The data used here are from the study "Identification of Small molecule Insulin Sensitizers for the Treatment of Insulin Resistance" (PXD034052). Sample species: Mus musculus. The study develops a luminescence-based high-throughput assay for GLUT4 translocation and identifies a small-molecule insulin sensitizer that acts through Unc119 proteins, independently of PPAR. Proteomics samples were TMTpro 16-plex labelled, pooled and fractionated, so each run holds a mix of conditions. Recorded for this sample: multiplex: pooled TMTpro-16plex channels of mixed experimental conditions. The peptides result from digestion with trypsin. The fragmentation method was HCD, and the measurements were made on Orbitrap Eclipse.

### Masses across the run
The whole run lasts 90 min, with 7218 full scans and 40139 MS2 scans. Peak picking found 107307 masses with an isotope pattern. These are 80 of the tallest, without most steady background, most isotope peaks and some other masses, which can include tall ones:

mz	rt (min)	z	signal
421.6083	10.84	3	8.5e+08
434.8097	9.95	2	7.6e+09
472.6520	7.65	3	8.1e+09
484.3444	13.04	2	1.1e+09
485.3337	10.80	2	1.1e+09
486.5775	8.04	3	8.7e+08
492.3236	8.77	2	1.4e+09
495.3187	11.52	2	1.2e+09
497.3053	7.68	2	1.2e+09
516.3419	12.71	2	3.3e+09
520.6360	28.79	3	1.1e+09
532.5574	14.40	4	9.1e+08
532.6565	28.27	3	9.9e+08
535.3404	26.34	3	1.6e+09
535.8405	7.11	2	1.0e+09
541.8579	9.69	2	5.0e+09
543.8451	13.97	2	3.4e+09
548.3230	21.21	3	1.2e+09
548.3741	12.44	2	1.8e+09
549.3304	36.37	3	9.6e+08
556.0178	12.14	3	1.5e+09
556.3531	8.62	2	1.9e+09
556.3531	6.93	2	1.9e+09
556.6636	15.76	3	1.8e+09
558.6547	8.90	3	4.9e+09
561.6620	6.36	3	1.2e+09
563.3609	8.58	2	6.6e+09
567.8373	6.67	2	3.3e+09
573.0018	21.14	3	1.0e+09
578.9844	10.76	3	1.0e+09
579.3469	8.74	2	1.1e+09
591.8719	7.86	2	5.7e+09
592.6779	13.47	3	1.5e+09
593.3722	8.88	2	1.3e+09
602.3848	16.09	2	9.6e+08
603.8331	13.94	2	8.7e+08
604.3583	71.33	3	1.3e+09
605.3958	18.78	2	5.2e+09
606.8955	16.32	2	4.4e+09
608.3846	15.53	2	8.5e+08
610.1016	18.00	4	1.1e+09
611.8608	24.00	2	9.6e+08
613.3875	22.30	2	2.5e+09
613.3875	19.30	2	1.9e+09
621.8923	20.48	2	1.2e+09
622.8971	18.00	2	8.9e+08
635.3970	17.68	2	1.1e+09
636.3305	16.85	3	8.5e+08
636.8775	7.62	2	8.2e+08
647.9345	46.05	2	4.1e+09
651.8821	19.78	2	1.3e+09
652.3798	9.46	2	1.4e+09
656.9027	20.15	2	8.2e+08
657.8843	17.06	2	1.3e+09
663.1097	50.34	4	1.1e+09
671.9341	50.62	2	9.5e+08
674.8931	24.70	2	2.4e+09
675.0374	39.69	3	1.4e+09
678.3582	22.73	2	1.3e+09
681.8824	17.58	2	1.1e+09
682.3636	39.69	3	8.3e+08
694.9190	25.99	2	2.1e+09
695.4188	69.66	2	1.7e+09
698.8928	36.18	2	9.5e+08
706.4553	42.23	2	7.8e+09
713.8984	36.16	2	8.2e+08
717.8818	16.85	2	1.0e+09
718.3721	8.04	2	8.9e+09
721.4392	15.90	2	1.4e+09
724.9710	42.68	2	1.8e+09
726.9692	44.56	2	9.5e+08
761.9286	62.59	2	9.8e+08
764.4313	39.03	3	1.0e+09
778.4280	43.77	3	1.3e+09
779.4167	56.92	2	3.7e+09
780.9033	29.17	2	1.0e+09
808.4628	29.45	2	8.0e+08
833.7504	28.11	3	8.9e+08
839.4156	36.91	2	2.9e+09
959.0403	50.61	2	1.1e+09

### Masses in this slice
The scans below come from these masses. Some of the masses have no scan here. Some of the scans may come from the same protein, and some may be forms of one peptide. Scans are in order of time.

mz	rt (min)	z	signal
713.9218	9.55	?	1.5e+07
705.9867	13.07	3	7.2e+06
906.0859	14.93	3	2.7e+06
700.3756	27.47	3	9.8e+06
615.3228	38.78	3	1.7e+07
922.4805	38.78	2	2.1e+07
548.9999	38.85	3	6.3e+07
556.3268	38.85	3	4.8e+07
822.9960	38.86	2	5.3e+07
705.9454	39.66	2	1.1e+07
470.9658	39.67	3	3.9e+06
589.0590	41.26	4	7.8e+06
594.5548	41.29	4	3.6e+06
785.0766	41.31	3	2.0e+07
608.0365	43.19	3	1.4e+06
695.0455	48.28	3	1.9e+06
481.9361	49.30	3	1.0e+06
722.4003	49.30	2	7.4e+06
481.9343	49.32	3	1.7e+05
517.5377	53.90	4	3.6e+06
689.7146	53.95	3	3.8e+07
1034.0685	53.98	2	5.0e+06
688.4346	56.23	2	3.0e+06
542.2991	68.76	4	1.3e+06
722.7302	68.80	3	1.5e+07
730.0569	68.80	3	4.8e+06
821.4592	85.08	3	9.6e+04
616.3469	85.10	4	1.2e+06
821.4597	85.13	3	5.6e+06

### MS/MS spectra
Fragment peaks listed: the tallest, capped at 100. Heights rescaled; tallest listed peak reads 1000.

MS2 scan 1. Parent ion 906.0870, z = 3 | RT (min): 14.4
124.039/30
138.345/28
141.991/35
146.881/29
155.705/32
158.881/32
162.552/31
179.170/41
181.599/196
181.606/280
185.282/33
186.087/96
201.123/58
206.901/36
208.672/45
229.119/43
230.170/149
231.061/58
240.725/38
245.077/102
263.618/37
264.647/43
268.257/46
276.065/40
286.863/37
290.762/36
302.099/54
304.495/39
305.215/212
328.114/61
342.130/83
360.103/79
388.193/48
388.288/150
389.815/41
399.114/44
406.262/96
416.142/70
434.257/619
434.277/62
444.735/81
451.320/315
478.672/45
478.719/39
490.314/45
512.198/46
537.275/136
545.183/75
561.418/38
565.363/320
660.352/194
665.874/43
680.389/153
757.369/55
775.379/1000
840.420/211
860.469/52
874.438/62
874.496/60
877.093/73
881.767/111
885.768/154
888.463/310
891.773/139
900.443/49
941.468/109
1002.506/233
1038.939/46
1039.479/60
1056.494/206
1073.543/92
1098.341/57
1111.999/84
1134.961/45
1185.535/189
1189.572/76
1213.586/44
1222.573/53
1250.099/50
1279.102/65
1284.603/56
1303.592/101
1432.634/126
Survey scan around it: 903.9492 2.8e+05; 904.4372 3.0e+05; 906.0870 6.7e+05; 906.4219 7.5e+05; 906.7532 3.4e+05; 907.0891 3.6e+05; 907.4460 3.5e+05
Peak assignments: {"b4+": 775.379, "b1+": 434.257, "y2+": 565.363, "y1+": 451.320, "b5+": 888.463, "b6+": 1002.506, "cleaved tag": 305.215, "y4+": 840.420, "y6+": 1056.494, "b3+": 660.352, "y7+": 1185.535, "y3+": 680.389, "b10+": 1432.634, "y5+": 941.468, "int(ED)": 245.077, "b9+": 1303.592, "int(NA)": 186.087, "a1+": 406.262, "b7+": 1073.543, "int(PED)": 342.130, "int(DDE)": 360.103, "int(NADD)": 416.142, "int(DD)": 231.061, "int(DI-CO)": 201.123, "y8+": 1284.603, "b4-H2O+": 757.369, "int(ADD)": 302.099, "a5+": 860.469, "int(DI)": 229.119, "int(C(cam)D)": 276.065}
Peptide: (tmtpro)-EPEDINADDEVEDTC(cam)DNK(tmtpro) [0.99]
Protein: Oxysterol-binding protein (Osbpl11, G5E8A0)

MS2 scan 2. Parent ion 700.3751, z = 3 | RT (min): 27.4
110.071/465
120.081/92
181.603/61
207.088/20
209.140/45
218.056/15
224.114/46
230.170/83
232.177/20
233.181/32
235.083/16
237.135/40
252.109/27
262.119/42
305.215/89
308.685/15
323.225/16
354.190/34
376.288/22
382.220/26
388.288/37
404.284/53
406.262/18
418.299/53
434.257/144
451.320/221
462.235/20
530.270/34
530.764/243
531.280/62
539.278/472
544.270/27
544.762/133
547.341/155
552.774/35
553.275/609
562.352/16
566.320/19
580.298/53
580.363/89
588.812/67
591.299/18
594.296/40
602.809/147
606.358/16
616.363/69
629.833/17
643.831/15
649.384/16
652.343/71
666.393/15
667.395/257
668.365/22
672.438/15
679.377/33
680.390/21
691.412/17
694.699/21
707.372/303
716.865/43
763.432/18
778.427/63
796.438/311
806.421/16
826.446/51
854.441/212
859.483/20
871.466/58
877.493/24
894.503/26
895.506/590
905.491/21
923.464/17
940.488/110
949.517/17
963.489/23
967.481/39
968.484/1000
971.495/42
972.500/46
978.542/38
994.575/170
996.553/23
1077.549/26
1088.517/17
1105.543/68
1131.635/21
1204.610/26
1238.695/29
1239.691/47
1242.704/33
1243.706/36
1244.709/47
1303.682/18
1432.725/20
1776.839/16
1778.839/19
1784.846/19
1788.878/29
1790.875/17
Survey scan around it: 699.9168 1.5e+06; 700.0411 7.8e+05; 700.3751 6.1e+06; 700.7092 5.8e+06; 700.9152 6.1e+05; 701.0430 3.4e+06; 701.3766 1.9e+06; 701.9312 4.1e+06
Peak assignments: {"b5+": 968.484, "b6++": 553.275, "y5+": 895.506, "imm H": 110.071, "y4+": 796.438, "b3+": 707.372, "y3+": 667.395, "y1+": 451.320, "b4+": 854.441, "y6+": 994.575, "b2+": 547.341, "b7++": 602.809, "b1+": 434.257, "b6-NH3++": 544.762, "a5+": 940.488, "imm F": 120.081, "y2+": 580.363, "cleaved tag": 305.215, "b8++": 652.343, "b6+": 1105.543, "y4-H2O+": 778.427, "a4+": 826.446, "int(NH-CO)": 224.114, "int(HV-CO)": 209.140, "b9++": 716.865, "int(FN)": 262.119, "b7-NH3++": 594.296, "int(HV)": 237.135, "a3+": 679.377, "b6-H2O++": 544.270, "int(NH)": 252.109, "a6+": 1077.549, "b7+": 1204.610, "y5-H2O+": 877.493, "y7+": 1131.635, "precursor-NH3+++": 694.699, "b9+": 1432.725, "y7++": 566.320, "b8+": 1303.682, "a1+": 406.262, "b6-NH3+": 1088.517, "y2-H2O+": 562.352, "y3-H2O+": 649.384, "b8-NH3++": 643.831}
Peptide: (tmtpro)-ELC(cam)FNHVVESEK(tmtpro) [0.99]
Protein: Tetratricopeptide repeat protein 39B (Ttc39b, Q8BYY4)

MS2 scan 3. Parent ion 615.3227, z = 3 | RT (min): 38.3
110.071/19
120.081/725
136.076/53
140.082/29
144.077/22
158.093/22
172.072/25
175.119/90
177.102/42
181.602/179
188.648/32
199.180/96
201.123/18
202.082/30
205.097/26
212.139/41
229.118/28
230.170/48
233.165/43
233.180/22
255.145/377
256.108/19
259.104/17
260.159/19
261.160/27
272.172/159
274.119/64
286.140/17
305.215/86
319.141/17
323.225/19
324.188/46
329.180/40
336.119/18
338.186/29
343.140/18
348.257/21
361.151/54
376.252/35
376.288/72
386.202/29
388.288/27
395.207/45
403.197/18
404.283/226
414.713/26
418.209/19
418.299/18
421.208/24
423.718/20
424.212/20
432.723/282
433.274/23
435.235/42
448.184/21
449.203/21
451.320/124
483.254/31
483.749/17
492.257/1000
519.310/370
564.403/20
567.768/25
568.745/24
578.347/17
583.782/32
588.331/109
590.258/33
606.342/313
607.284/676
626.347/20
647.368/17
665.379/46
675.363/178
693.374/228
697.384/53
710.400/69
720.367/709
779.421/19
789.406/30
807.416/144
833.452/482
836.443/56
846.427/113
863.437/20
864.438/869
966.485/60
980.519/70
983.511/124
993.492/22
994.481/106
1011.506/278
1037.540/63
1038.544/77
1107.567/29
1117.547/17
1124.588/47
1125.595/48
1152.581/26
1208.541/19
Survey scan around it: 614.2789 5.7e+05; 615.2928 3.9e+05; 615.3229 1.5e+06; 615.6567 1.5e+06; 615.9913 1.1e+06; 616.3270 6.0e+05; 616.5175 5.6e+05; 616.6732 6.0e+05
Peak assignments: {"y4+": 492.257, "b6+": 864.438, "imm F": 120.081, "y6+": 720.367, "y5+": 607.284, "y7+": 833.452, "y2-NH3+": 255.145, "b2+": 519.310, "b3+": 606.342, "b7+": 1011.506, "b4+": 693.374, "b1+": 404.283, "b4-H2O+": 675.363, "y2+": 272.172, "b5+": 807.416, "a7+": 983.511, "b6-H2O+": 846.427, "b3-H2O+": 588.331, "b7-NH3+": 994.481, "y1+": 175.119, "cleaved tag": 305.215, "y9+ isotope": 1038.544, "a1+": 376.288, "y8+": 980.519, "y9+": 1037.540, "a6+": 836.443, "imm Y": 136.076, "b8+ isotope": 1125.595, "b8+": 1124.588, "a4+": 665.379, "int(FL-CO)": 233.165, "int(GF-CO)": 177.102, "y3+": 435.235, "y5-NH3+": 590.258, "int(SN)": 202.082, "b5-H2O+": 789.406, "b8-NH3+": 1107.567, "int(ID)": 229.118, "int(FL)": 261.160, "int(GF)": 205.097, "int(NG)": 172.072, "int(NG-CO)": 144.077, "y1-NH3+": 158.093, "b7-H2O+": 993.492, "int(IDGY)": 449.203, "a5+": 779.421, "y3-NH3+": 418.209, "int(ID-CO)": 201.123, "int(DGY)": 336.119, "a3+": 578.347, "int(SNG)": 259.104, "int(NGF)": 319.141, "int(IDG)": 286.140}
Peptide: (tmtpro)-VDSSNGFLIDGYPR [0.99]
Protein: Adenylate kinase isoenzyme 1 (Ak1, Q9R0Y5)

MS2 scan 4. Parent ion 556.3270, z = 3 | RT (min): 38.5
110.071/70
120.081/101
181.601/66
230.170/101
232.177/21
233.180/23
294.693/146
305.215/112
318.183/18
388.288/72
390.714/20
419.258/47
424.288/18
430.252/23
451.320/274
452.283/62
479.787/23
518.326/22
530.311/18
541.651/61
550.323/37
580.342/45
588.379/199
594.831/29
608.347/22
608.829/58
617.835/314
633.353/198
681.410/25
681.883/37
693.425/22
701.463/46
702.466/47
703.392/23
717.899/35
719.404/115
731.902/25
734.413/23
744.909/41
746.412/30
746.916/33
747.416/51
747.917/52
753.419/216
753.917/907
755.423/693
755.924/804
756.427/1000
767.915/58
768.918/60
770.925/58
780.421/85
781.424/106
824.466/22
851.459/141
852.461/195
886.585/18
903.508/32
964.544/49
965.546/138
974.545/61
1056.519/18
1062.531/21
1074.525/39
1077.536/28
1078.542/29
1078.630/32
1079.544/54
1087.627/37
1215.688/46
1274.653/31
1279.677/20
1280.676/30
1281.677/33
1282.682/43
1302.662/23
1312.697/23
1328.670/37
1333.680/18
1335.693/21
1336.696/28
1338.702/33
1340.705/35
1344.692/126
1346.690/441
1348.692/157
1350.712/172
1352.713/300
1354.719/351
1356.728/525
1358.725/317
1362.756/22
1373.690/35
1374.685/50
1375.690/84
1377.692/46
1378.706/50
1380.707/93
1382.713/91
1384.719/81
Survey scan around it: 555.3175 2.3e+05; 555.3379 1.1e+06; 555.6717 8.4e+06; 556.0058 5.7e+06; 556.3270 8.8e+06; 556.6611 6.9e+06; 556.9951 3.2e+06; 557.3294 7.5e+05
Peak assignments: {"y1+": 451.320, "cleaved tag": 305.215, "imm F": 120.081, "b1+": 452.283, "y6+": 974.545, "y8+": 1215.688, "b2+": 580.342, "precursor-H2O+++": 550.323, "y7+": 1087.627, "y5+": 903.508, "y3+": 703.392, "b3+": 693.425, "y8++": 608.347, "a1+": 424.288}
Peptide: (tmtpro)-FQIATVTEK(tmtpro) with a sodium ion in place of a proton (+21.982 Da) (unlocalised) [0.40]; alternatively none of these [0.60]
Protein: Proteasome subunit beta type-4 (Psmb4, P99026), if the peptide is right

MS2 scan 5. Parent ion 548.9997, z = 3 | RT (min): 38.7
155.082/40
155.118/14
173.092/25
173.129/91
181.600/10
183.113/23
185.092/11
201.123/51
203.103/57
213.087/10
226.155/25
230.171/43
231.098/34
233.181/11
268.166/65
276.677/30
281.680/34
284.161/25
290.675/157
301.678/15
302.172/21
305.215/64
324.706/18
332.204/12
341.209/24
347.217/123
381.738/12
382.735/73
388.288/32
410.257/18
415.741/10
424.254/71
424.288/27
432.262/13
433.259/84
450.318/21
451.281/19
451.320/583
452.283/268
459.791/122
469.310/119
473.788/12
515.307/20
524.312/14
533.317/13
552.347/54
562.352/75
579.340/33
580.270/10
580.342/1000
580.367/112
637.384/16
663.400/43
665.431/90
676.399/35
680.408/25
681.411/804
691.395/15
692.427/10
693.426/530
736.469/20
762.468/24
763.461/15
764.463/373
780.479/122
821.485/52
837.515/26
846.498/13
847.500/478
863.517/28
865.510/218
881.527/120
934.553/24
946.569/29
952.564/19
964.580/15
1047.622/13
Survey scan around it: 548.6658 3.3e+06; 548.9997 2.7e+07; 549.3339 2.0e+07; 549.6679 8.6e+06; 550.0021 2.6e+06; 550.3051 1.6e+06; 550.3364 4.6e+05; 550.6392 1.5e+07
Peak assignments: {"b2+": 580.342, "y3+": 681.411, "y1+": 451.320, "b3+": 693.426, "b5-H2O+": 847.500, "b4+": 764.463, "b1+": 452.283, "b5+": 865.510, "y4+": 780.479, "y5+": 881.527, "y2+": 580.367, "int(TV-CO)": 173.129, "a3+": 665.431, "y2-H2O+": 562.352, "cleaved tag": 305.215, "int(TE-CO)": 203.103, "a2+": 552.347, "int(TV)": 201.123, "y3-H2O+": 663.400, "int(AT-H2O)": 155.082, "b3-NH3+": 676.399, "int(TE)": 231.098, "y2-H2O++": 281.680, "b6-H2O+": 946.569, "y5-H2O+": 863.517, "a1+": 424.288, "a5+": 837.515, "int(TVT-H2O)": 284.161, "int(AT)": 173.092, "y4-H2O+": 762.468, "y3++": 341.209, "y6-H2O+": 934.553, "int(TV-H2O)": 183.113, "int(TVT)": 302.172, "a4+": 736.469, "y6+": 952.564, "b6+": 964.580, "y5-H2O++": 432.262, "b7-H2O+": 1047.622, "y3-H2O++": 332.204, "y4-H2O++": 381.738, "int(TE-H2O)": 213.087}
Peptide: (tmtpro)-FQIATVTEK(tmtpro) [0.99]
Protein: Proteasome subunit beta type-4 (Psmb4, P99026)

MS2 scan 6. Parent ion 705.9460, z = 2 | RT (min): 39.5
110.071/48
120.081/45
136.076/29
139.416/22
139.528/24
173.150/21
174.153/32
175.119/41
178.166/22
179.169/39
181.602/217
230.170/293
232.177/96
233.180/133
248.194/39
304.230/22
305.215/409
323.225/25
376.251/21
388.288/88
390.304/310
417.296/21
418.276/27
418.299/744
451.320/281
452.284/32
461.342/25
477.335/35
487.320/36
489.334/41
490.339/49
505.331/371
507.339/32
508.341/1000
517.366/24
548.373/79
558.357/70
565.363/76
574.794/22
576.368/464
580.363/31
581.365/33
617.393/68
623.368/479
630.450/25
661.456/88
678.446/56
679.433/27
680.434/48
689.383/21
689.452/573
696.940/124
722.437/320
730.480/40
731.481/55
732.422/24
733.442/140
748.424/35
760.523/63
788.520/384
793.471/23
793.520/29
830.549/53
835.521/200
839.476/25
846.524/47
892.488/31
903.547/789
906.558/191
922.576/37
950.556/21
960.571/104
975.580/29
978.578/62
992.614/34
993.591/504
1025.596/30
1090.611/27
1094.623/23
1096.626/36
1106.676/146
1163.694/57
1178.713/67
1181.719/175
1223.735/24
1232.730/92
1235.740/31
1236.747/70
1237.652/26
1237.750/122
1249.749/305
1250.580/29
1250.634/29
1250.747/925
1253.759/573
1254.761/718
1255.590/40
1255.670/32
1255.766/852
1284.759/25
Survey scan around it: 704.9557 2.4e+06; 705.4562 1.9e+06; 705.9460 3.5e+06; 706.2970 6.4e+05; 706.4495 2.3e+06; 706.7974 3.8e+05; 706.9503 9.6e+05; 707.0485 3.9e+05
Peak assignments: {"y2+": 508.341, "b6+": 903.547, "b1+": 418.299, "b4+": 689.452, "y7+": 993.591, "y3+": 623.368, "b3+": 576.368, "cleaved tag": 305.215, "b5+": 788.520, "b2+": 505.331, "y4+": 722.437, "a1+": 390.304, "y1+": 451.320, "y5+": 835.521, "y6+": 906.558, "precursor-H2O++": 696.940, "b7+": 960.571, "a4+": 661.456, "a3+": 548.373, "b3-H2O+": 558.357, "a5+": 760.523, "b2-H2O+": 487.320, "a2+": 477.335, "y7-H2O+": 975.580}
Peptide: (tmtpro)-LSALVDGK(tmtpro) [0.95]
Protein: Non-selective voltage-gated ion channel VDAC2 (Vdac2, Q60930) (or a close relative)

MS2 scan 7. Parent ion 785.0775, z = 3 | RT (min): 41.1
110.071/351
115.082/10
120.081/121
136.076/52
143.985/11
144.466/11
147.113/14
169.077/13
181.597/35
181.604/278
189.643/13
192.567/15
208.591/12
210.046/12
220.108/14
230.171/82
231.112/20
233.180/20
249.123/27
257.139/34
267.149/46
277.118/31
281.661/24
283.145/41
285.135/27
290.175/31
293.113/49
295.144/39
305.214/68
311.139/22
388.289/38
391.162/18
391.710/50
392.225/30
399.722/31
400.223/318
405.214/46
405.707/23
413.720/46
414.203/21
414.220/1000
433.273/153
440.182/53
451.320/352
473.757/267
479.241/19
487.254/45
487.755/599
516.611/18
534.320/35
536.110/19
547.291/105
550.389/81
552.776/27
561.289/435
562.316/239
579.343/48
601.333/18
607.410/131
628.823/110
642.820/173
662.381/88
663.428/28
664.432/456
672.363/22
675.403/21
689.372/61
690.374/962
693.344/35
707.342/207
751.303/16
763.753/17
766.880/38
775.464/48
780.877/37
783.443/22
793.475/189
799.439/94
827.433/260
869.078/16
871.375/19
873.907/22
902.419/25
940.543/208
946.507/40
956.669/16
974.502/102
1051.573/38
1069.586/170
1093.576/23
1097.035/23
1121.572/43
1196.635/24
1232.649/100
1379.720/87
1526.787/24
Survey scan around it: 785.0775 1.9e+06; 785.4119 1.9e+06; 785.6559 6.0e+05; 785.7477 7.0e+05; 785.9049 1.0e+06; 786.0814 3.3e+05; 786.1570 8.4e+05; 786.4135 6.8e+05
Peak assignments: {"b4++": 414.220, "b3+": 690.374, "b5++": 487.755, "y4+": 664.432, "b6++": 561.289, "y1+": 451.320, "imm H": 110.071, "b4+": 827.433, "b2+": 562.316, "y6+": 940.543, "b8++": 707.342, "y5+": 793.475, "b7++": 642.820, "y7+": 1069.586, "b1+": 433.273, "y3+": 607.410, "imm F": 120.081, "b5+": 974.502, "y8+": 1232.649, "a4+": 799.439, "a3+": 662.381, "y9+": 1379.720, "y2+": 550.389, "cleaved tag": 305.214, "int(FYE)": 440.182, "imm Y": 136.076, "int(YE)": 293.113, "y5-H2O+": 775.464, "b4-H2O++": 405.214, "int(FF-CO)": 267.149, "b6+": 1121.572, "int(FY-CO)": 283.145, "a5+": 946.507, "int(FF)": 295.144, "y7-H2O+": 1051.573, "b9++": 780.877, "a2+": 534.320, "int(HF-CO)": 257.139, "int(EF)": 277.118, "int(HF)": 285.135, "int(EF-CO)": 249.123, "b6-NH3++": 552.776, "b12++": 902.419, "y10+": 1526.787, "b4-NH3++": 405.707, "a6+": 1093.576, "b11++": 873.907, "int(FY)": 311.139, "b3-H2O+": 672.363, "b5-NH3++": 479.241, "int(FEGG)": 391.162}
Peptide: (tmtpro)-QEQHFFYEFEGGVK(tmtpro) [0.99]
Protein: Tetratricopeptide repeat protein 39B (Ttc39b, Q8BYY4)

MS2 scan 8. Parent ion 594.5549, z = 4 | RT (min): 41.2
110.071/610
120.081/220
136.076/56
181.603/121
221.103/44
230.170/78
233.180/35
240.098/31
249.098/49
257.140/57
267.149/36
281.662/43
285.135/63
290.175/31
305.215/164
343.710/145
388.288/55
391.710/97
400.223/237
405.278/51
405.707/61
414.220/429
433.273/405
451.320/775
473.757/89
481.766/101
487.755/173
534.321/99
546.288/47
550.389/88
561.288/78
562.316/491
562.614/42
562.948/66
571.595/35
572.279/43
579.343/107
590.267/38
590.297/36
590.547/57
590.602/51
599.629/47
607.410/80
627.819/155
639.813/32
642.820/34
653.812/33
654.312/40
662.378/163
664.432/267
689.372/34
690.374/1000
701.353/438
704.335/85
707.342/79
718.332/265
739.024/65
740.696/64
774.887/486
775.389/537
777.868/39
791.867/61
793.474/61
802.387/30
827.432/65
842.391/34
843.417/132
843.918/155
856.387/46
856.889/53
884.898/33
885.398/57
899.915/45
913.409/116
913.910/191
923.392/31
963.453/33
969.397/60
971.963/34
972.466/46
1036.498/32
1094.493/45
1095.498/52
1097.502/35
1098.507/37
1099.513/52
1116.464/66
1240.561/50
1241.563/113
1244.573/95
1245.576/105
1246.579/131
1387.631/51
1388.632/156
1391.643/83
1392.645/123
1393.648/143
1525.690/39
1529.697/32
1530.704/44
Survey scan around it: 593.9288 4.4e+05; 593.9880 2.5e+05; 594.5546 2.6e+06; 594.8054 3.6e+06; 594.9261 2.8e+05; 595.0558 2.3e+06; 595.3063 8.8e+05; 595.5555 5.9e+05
Compared with scan 7, the neutral mass is about 21.98 Da heavier. The peaks in common include scan 7's b5++, b6++, b7++, y1+, y2+, y3+, y4+ and y5+. Shifted by that mass, divided by the ion's charge: scan 7's b8++ to 718.332, b9++ to 791.867, b11++ to 884.898, b12++ to 913.409.
Peak assignments: {"b3+": 690.374, "y1+": 451.320, "imm H": 110.071, "y10++ isotope": 775.389, "b2+": 562.316, "y10++": 774.887, "y9++": 701.353, "b4++": 414.220, "b1+": 433.273, "y4+": 664.432, "b8++": 718.332, "imm F": 120.081, "b12++ isotope": 913.910, "b5++": 487.755, "cleaved tag": 305.215, "a3+": 662.378, "y11++ isotope": 843.918, "y8++": 627.819, "y11++": 843.417, "b12++": 913.409, "a2+": 534.321, "y2+": 550.389, "y3+": 607.410, "b6++": 561.288, "y11+++ isotope": 562.948, "b4+": 827.432, "int(HF)": 285.135, "y5+": 793.474, "b4-NH3++": 405.707, "b9++": 791.867, "b11++ isotope": 885.398, "int(HF-CO)": 257.140, "precursor-NH3++++ isotope": 590.547, "imm Y": 136.076, "b10++ isotope": 856.889, "a1+": 405.278, "y7++": 546.288, "b10++": 856.387, "y13++ isotope": 972.466, "y11+++": 562.614, "precursor-NH3++++": 590.297, "y13++": 971.963, "b7++": 642.820, "b11++": 884.898, "y13-NH3++": 963.453}
Peptide: (tmtpro)-QEQHFFYEFEGGVK(tmtpro), carrying a sodium ion in place of a proton (+21.982 Da) at an undetermined site [0.90]
Protein: Tetratricopeptide repeat protein 39B (Ttc39b, Q8BYY4)

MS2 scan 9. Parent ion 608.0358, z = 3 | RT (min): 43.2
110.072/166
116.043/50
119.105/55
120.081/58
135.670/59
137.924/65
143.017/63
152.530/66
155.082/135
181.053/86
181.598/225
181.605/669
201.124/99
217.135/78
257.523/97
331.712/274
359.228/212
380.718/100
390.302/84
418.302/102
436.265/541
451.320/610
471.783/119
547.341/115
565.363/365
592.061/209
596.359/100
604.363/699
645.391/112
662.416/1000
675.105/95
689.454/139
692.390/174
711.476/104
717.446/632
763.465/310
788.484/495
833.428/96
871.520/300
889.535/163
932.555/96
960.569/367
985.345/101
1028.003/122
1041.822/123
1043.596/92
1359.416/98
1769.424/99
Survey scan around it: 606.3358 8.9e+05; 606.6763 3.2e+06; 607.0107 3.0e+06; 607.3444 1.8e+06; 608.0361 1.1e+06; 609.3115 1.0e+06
Peak assignments: {"y3+": 662.416, "b3+": 604.363, "b4+": 717.446, "y1+": 451.320, "b5+": 788.484, "b7+": 960.569, "y2+": 565.363, "y4+": 763.465, "b6-H2O+": 871.520, "y3++": 331.712, "b6+": 889.535, "a4+": 689.454, "b2+": 547.341, "y3-NH3+": 645.391, "b1+": 418.302, "int(VT)": 201.124, "a1+": 390.302}
Peptide: (tmtpro)-LEGLATAVTPNK(tmtpro) [0.99]
Protein: Oxysterol-binding protein (Osbpl11, G5E8A0)

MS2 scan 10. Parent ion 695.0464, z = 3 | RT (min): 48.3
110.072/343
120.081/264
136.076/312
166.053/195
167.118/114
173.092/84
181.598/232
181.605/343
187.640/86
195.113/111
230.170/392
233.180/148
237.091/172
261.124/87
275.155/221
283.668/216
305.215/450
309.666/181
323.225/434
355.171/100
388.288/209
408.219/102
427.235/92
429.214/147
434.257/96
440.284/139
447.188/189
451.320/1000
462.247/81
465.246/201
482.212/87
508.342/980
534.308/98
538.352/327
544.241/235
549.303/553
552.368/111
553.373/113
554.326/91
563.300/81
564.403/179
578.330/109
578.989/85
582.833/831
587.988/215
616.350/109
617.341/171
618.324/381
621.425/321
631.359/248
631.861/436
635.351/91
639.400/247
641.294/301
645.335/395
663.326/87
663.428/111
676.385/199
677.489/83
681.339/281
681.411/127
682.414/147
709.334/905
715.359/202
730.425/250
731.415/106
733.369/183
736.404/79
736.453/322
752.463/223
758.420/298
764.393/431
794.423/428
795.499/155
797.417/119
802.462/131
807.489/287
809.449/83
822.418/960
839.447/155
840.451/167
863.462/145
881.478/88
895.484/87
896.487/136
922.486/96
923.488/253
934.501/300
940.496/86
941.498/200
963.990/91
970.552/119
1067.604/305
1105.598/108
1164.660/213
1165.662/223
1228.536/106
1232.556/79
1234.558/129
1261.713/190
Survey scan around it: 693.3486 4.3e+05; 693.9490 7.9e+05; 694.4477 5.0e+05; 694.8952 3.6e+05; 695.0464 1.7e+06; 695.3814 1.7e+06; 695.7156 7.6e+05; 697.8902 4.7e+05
Peak assignments: {"y1+": 451.320, "y2+": 508.342, "b4+": 822.418, "b3+": 709.334, "y8++": 582.833, "b2+": 549.303, "cleaved tag": 305.215, "a4+": 794.423, "b3-CH4SO+": 645.335, "y4+": 736.453, "y3+": 621.425, "imm Y": 136.076, "y7+": 1067.604, "int(PPPYAD)": 641.294, "b4-CH4SO+": 758.420, "y5+": 807.489, "a3+": 681.339, "y9++": 631.359, "int(PPYAD)": 544.241, "y8+ isotope": 1165.662, "y8+": 1164.660, "y9+": 1261.713, "int(PYAD)": 447.188, "int(PPYA)": 429.214, "y6+": 970.552, "y7++": 534.308}
Peptide: (tmtpro)-PM(ox)C(cam)IPPPYADLGK(tmtpro) [0.95]; alternatively (tmtpro)-P(ox)MC(cam)IPPPYADLGK(tmtpro) [0.05]
Protein: Non-selective voltage-gated ion channel VDAC2 (Vdac2, Q60930)

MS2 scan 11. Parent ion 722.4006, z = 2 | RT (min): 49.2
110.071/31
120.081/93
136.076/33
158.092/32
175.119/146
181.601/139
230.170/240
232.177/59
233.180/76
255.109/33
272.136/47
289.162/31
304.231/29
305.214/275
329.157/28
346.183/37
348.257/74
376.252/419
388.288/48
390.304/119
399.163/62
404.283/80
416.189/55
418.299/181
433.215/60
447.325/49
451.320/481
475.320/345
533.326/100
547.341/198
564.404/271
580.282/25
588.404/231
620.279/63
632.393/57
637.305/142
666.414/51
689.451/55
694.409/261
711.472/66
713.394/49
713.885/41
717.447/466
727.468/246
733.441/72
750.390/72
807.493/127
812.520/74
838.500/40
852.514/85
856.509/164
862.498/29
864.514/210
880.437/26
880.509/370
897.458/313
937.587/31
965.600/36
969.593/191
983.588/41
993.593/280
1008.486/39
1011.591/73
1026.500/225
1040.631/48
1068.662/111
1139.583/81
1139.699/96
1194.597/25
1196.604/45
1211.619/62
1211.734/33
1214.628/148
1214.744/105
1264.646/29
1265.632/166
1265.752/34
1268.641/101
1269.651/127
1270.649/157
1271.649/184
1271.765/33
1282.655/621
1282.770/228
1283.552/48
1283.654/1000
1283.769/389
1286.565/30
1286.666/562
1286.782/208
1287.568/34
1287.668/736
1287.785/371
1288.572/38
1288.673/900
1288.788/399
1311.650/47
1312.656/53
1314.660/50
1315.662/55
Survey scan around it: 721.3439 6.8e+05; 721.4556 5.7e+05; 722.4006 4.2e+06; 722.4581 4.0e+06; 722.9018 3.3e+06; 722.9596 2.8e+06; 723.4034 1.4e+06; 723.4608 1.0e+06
Peak assignments: {"y8+": 897.458, "cleaved tag": 305.214, "b3+": 694.409, "y9+": 1026.500, "b5+": 864.514, "b2+": 547.341, "b1+": 418.299, "y1+": 175.119, "y6+": 637.305, "b4+": 807.493, "a1+": 390.304, "imm F": 120.081, "b6+": 1011.591, "y7+": 750.390, "y6-NH3+": 620.279, "y4+": 433.215, "y4-NH3+": 416.189, "a3+": 666.414, "precursor-H2O++": 713.394, "y2-NH3+": 272.136, "a6+": 983.588, "precursor-NH3++": 713.885, "y9-H2O+": 1008.486, "y3+": 346.183, "y1-NH3+": 158.092, "y2+": 289.162, "y3-NH3+": 329.157, "y8-NH3+": 880.437, "y5+": 580.282}
Peptide: (tmtpro)-LEFIGFSGNR [0.99]
Protein: Tetratricopeptide repeat protein 39B (Ttc39b, Q8BYY4)

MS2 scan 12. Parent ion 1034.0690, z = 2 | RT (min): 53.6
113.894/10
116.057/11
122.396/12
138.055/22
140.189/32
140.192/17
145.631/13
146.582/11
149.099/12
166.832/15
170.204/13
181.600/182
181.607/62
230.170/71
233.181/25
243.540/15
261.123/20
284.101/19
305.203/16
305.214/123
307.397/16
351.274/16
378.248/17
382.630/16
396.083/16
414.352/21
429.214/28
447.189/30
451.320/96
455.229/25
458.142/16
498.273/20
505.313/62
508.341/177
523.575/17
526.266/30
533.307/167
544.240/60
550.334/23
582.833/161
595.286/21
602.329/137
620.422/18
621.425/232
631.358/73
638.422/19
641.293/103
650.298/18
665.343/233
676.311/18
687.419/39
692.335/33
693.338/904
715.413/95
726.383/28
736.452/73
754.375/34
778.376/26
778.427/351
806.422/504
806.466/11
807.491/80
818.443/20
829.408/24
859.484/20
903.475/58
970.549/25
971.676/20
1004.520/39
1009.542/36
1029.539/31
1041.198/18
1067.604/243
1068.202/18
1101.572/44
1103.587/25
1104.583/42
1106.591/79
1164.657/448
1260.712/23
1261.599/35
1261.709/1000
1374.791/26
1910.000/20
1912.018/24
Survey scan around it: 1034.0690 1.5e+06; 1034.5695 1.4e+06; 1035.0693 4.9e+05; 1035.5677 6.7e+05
Against scan 10, this peptide measures about 15.99 Da lighter. Shared peaks include scan 10's y4+, y5+, y6+, y7+, y8+, y8++, y9+ and y9++. Moved by the same mass: that scan's b2+ to 533.307, b3+ to 693.338, b4+ to 806.422.
Peak assignments: {"y9+": 1261.709, "b3+": 693.338, "b4+": 806.422, "y8+": 1164.657, "a4+": 778.427, "y7+": 1067.604, "a3+": 665.343, "y3+": 621.425, "y2+": 508.341, "b2+": 533.307, "y8++": 582.833, "cleaved tag": 305.214, "int(PPPYAD)": 641.293, "y1+": 451.320, "y5+": 807.491, "y9++": 631.358, "y4+": 736.452, "a2+": 505.313, "int(PPYAD)": 544.240, "b5+": 903.475, "int(PYAD)": 447.189, "int(PPPYA)": 526.266, "int(PPYA)": 429.214, "y10+": 1374.791, "int(PPPY)": 455.229, "y6+": 970.549, "int(PY)": 261.123}
Peptide: (tmtpro)-PMC(cam)IPPPYADLGK(tmtpro) [0.99]
Protein: Non-selective voltage-gated ion channel VDAC2 (Vdac2, Q60930)

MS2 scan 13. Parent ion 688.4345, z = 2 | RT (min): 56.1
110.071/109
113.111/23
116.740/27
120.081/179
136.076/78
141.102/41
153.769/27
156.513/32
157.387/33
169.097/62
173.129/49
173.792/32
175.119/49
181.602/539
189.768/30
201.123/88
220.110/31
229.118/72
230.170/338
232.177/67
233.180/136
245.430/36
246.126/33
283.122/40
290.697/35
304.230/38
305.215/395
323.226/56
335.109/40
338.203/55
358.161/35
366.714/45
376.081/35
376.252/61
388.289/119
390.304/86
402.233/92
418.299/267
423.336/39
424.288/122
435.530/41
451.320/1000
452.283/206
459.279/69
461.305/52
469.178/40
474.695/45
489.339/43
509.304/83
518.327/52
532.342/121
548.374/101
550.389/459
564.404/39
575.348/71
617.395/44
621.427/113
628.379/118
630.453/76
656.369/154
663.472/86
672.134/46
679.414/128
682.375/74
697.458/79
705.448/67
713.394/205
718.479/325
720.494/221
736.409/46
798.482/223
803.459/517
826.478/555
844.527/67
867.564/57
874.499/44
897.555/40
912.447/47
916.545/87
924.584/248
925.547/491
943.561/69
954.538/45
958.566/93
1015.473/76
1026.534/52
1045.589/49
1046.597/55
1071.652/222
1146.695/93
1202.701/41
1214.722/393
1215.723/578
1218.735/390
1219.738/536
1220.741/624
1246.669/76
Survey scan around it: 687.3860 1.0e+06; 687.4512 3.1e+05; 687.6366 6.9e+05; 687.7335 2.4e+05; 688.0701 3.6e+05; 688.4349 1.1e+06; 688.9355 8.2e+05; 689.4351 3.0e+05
Peak assignments: {"y1+": 451.320, "b5+": 826.478, "b6+": 925.547, "y2+": 550.389, "cleaved tag": 305.215, "y6+": 924.584, "a5+": 798.482, "y4+": 720.494, "b1+": 452.283, "b4+": 713.394, "imm F": 120.081, "b3+": 656.369, "a1+": 424.288, "a3+": 628.379, "y3+": 663.472, "b2+": 509.304, "y5+": 867.564, "a6+": 897.555}
Peptide: (tmtpro)-FGFGLVK(tmtpro) [0.99]
Protein: Non-selective voltage-gated ion channel VDAC2 (Vdac2, Q60930)

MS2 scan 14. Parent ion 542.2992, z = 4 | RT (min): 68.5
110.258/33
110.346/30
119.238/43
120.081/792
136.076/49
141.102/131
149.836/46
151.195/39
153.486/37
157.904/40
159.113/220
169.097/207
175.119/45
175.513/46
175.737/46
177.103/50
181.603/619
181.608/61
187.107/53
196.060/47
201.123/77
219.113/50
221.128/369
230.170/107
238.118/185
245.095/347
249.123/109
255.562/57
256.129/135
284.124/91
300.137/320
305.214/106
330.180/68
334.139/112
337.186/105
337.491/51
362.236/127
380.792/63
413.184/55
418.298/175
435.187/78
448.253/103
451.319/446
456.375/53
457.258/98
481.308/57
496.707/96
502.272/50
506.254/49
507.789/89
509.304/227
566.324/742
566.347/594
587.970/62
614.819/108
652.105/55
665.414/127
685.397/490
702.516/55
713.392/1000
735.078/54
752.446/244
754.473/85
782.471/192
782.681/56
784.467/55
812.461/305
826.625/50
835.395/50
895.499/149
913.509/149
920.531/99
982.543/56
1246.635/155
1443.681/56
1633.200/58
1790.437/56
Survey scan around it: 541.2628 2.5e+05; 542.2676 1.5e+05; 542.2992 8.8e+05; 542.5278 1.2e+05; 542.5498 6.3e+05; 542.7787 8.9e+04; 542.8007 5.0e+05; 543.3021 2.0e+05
Peak assignments: {"b4+": 713.392, "imm F": 120.081, "b3+": 566.324, "y2+": 566.347, "a4+": 685.397, "y1+": 451.319, "int(TF-CO)": 221.128, "b5+": 812.461, "y4+": 752.446, "b2+": 509.304, "int(SV-CO)": 159.113, "int(PA)": 169.097, "int(PAS-H2O)": 238.118, "b9+": 1246.635, "b6+": 913.509, "b6-H2O+": 895.499, "int(PAS)": 256.129, "int(PA-CO)": 141.102, "y3+": 665.414, "b1+": 362.236, "int(FAD)": 334.139, "int(TF)": 249.123, "cleaved tag": 305.214, "y6+": 920.531, "int(ADP)": 284.124, "int(TFAD)": 435.187, "int(VT)": 201.123, "a2+": 481.308, "a5+": 784.467, "int(SV)": 187.107, "int(FA)": 219.113}
Peptide: (tmtpro)-GFGFVTFADPASVDK(tmtpro) [0.99]
Protein: RNA-binding protein Musashi homolog 2 (Msi2, Q920Q6)

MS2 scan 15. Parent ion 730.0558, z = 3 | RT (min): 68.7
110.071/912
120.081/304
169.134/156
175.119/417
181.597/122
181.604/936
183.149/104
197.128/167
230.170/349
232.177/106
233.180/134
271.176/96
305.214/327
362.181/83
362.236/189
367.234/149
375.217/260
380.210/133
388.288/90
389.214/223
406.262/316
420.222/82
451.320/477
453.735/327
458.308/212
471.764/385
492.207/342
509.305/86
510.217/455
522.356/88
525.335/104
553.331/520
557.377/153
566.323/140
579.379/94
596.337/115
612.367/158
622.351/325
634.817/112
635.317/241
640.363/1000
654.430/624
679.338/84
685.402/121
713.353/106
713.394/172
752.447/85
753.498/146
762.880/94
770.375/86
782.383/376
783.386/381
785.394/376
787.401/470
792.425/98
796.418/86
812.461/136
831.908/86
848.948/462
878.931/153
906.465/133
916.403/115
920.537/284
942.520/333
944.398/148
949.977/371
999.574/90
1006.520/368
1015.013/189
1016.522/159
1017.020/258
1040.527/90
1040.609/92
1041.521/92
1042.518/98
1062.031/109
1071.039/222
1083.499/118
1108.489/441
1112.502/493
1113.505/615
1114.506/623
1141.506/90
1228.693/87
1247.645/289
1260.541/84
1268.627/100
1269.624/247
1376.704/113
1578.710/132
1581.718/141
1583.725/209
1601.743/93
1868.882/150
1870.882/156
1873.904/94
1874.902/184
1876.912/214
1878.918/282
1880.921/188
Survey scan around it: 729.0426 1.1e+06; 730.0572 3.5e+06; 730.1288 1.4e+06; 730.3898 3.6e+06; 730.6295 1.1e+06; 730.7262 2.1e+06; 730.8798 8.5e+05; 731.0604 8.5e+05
Peak assignments: {"y1+": 451.320, "cleaved tag": 305.214, "imm F": 120.081, "y6+": 920.537, "b1+": 362.236, "b4+": 713.394, "b3+": 566.323, "b5+": 812.461, "a4+": 685.402, "y10+": 1376.704, "b9+": 1268.627, "y7-NH3+": 1040.527, "b2+": 509.305, "y4+": 752.447}
Peptide: (tmtpro)-GFGFVTFADPASVDK(tmtpro) + a sodium ion in place of a proton (+21.982 Da) (site open) [0.40]; alternatively none of these [0.60]
Protein: RNA-binding protein Musashi homolog 2 (Msi2, Q920Q6), if the peptide is right

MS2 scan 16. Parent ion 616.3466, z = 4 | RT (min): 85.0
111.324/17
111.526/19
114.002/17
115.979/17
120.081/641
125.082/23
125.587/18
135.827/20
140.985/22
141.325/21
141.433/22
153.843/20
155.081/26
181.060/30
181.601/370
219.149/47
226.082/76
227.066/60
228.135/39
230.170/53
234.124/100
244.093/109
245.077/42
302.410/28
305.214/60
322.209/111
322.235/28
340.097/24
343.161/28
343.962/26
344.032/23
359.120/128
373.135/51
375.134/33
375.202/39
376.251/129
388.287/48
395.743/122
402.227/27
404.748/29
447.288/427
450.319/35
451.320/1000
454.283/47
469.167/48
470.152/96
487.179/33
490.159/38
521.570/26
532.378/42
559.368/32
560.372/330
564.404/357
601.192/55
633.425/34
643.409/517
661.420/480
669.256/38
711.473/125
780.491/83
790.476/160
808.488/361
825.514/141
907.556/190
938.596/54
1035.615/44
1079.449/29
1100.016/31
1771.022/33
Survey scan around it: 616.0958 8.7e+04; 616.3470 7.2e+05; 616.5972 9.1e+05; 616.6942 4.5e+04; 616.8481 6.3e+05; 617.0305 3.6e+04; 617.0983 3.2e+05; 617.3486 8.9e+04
Peak assignments: {"y1+": 451.320, "imm F": 120.081, "b4-H2O+": 643.409, "b4+": 661.420, "b2+": 447.288, "b5+": 808.488, "y2+": 564.404, "b3+": 560.372, "b6+": 907.556, "b5-H2O+": 790.476, "y4+": 825.514, "b1+": 376.251, "int(DEN)": 359.120, "y3+": 711.473, "int(QD)": 244.093, "a5+": 780.491, "int(DE-H2O)": 227.066, "cleaved tag": 305.214, "y5+": 938.596, "int(QDE)": 373.135, "b7+": 1035.615, "int(DE)": 245.077, "a3+": 532.378, "int(FVQ)": 375.202, "int(VQ)": 228.135, "int(DENM)": 490.159, "a4+": 633.425, "int(QDEN)": 487.179, "int(ENM)": 375.134, "y4-NH3++": 404.748, "int(VQD)": 343.161}
Peptide: (tmtpro)-AALTFVQDENMINFIK(tmtpro) [0.99]
Protein: Tetratricopeptide repeat protein 39B (Ttc39b, Q8BYY4)

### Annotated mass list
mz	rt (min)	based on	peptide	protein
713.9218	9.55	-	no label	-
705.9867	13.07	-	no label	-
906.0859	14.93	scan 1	(tmtpro)-EPEDINADDEVEDTC(cam)DNK(tmtpro)	Osbpl11
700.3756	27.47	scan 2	(tmtpro)-ELC(cam)FNHVVESEK(tmtpro)	Ttc39b
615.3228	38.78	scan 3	(tmtpro)-VDSSNGFLIDGYPR	Ak1
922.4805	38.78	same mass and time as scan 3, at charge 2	(tmtpro)-VDSSNGFLIDGYPR	Ak1
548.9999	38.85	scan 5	(tmtpro)-FQIATVTEK(tmtpro)	Psmb4
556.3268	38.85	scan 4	(tmtpro)-FQIATVTEK(tmtpro) and a sodium ion in place of a proton (+21.982 Da), position not fixed by the fragments (only a guess)	Psmb4, if the peptide is right
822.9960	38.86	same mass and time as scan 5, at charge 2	(tmtpro)-FQIATVTEK(tmtpro)	Psmb4
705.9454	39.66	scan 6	(tmtpro)-LSALVDGK(tmtpro)	Vdac2 (or a close relative)
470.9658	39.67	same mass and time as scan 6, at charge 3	(tmtpro)-LSALVDGK(tmtpro)	Vdac2 (or a close relative)
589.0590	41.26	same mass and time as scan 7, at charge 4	(tmtpro)-QEQHFFYEFEGGVK(tmtpro)	Ttc39b
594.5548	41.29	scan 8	(tmtpro)-QEQHFFYEFEGGVK(tmtpro) plus a sodium ion in place of a proton (+21.982 Da), site not determined	Ttc39b
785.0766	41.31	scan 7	(tmtpro)-QEQHFFYEFEGGVK(tmtpro)	Ttc39b
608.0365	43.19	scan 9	(tmtpro)-LEGLATAVTPNK(tmtpro)	Osbpl11
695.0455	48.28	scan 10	(tmtpro)-PM(ox)C(cam)IPPPYADLGK(tmtpro) (site uncertain)	Vdac2
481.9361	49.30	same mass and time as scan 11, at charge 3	(tmtpro)-LEFIGFSGNR	Ttc39b
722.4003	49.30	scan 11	(tmtpro)-LEFIGFSGNR	Ttc39b
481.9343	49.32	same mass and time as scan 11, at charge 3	(tmtpro)-LEFIGFSGNR	Ttc39b
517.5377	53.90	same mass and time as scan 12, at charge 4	(tmtpro)-PMC(cam)IPPPYADLGK(tmtpro)	Vdac2
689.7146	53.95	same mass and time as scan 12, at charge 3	(tmtpro)-PMC(cam)IPPPYADLGK(tmtpro)	Vdac2
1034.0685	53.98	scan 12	(tmtpro)-PMC(cam)IPPPYADLGK(tmtpro)	Vdac2
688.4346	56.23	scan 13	(tmtpro)-FGFGLVK(tmtpro)	Vdac2
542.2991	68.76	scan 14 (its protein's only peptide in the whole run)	(tmtpro)-GFGFVTFADPASVDK(tmtpro)	Msi2 (rests on one peptide)
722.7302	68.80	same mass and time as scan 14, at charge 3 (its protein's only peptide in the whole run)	(tmtpro)-GFGFVTFADPASVDK(tmtpro)	Msi2 (rests on one peptide)
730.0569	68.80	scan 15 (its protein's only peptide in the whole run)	(tmtpro)-GFGFVTFADPASVDK(tmtpro) plus a sodium ion in place of a proton (+21.982 Da), site not determined (only a guess)	Msi2, if the peptide is right (rests on one peptide)
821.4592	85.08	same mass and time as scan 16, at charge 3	(tmtpro)-AALTFVQDENMINFIK(tmtpro)	Ttc39b
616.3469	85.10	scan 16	(tmtpro)-AALTFVQDENMINFIK(tmtpro)	Ttc39b
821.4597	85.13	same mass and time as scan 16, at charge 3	(tmtpro)-AALTFVQDENMINFIK(tmtpro)	Ttc39b

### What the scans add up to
- Scans 1 and 9: 2 peptides of Oxysterol-binding protein (Osbpl11, G5E8A0). These scans cover residues 25-36 and 350-367 of its 757 residues.
- Scans 2, 7, 8, 11 and 16: 4 peptides of Tetratricopeptide repeat protein 39B (Ttc39b, Q8BYY4). These scans cover residues 182-197, 224-237, 258-267 and 540-551 of its 617 residues.
- Scans 6, 10, 12 and 13: 3 peptides of Non-selective voltage-gated ion channel VDAC2 (Vdac2, Q60930). These scans cover residues 12-24, 34-40 and 271-278 of its 295 residues. 1 of the peptides could also come from a close relative.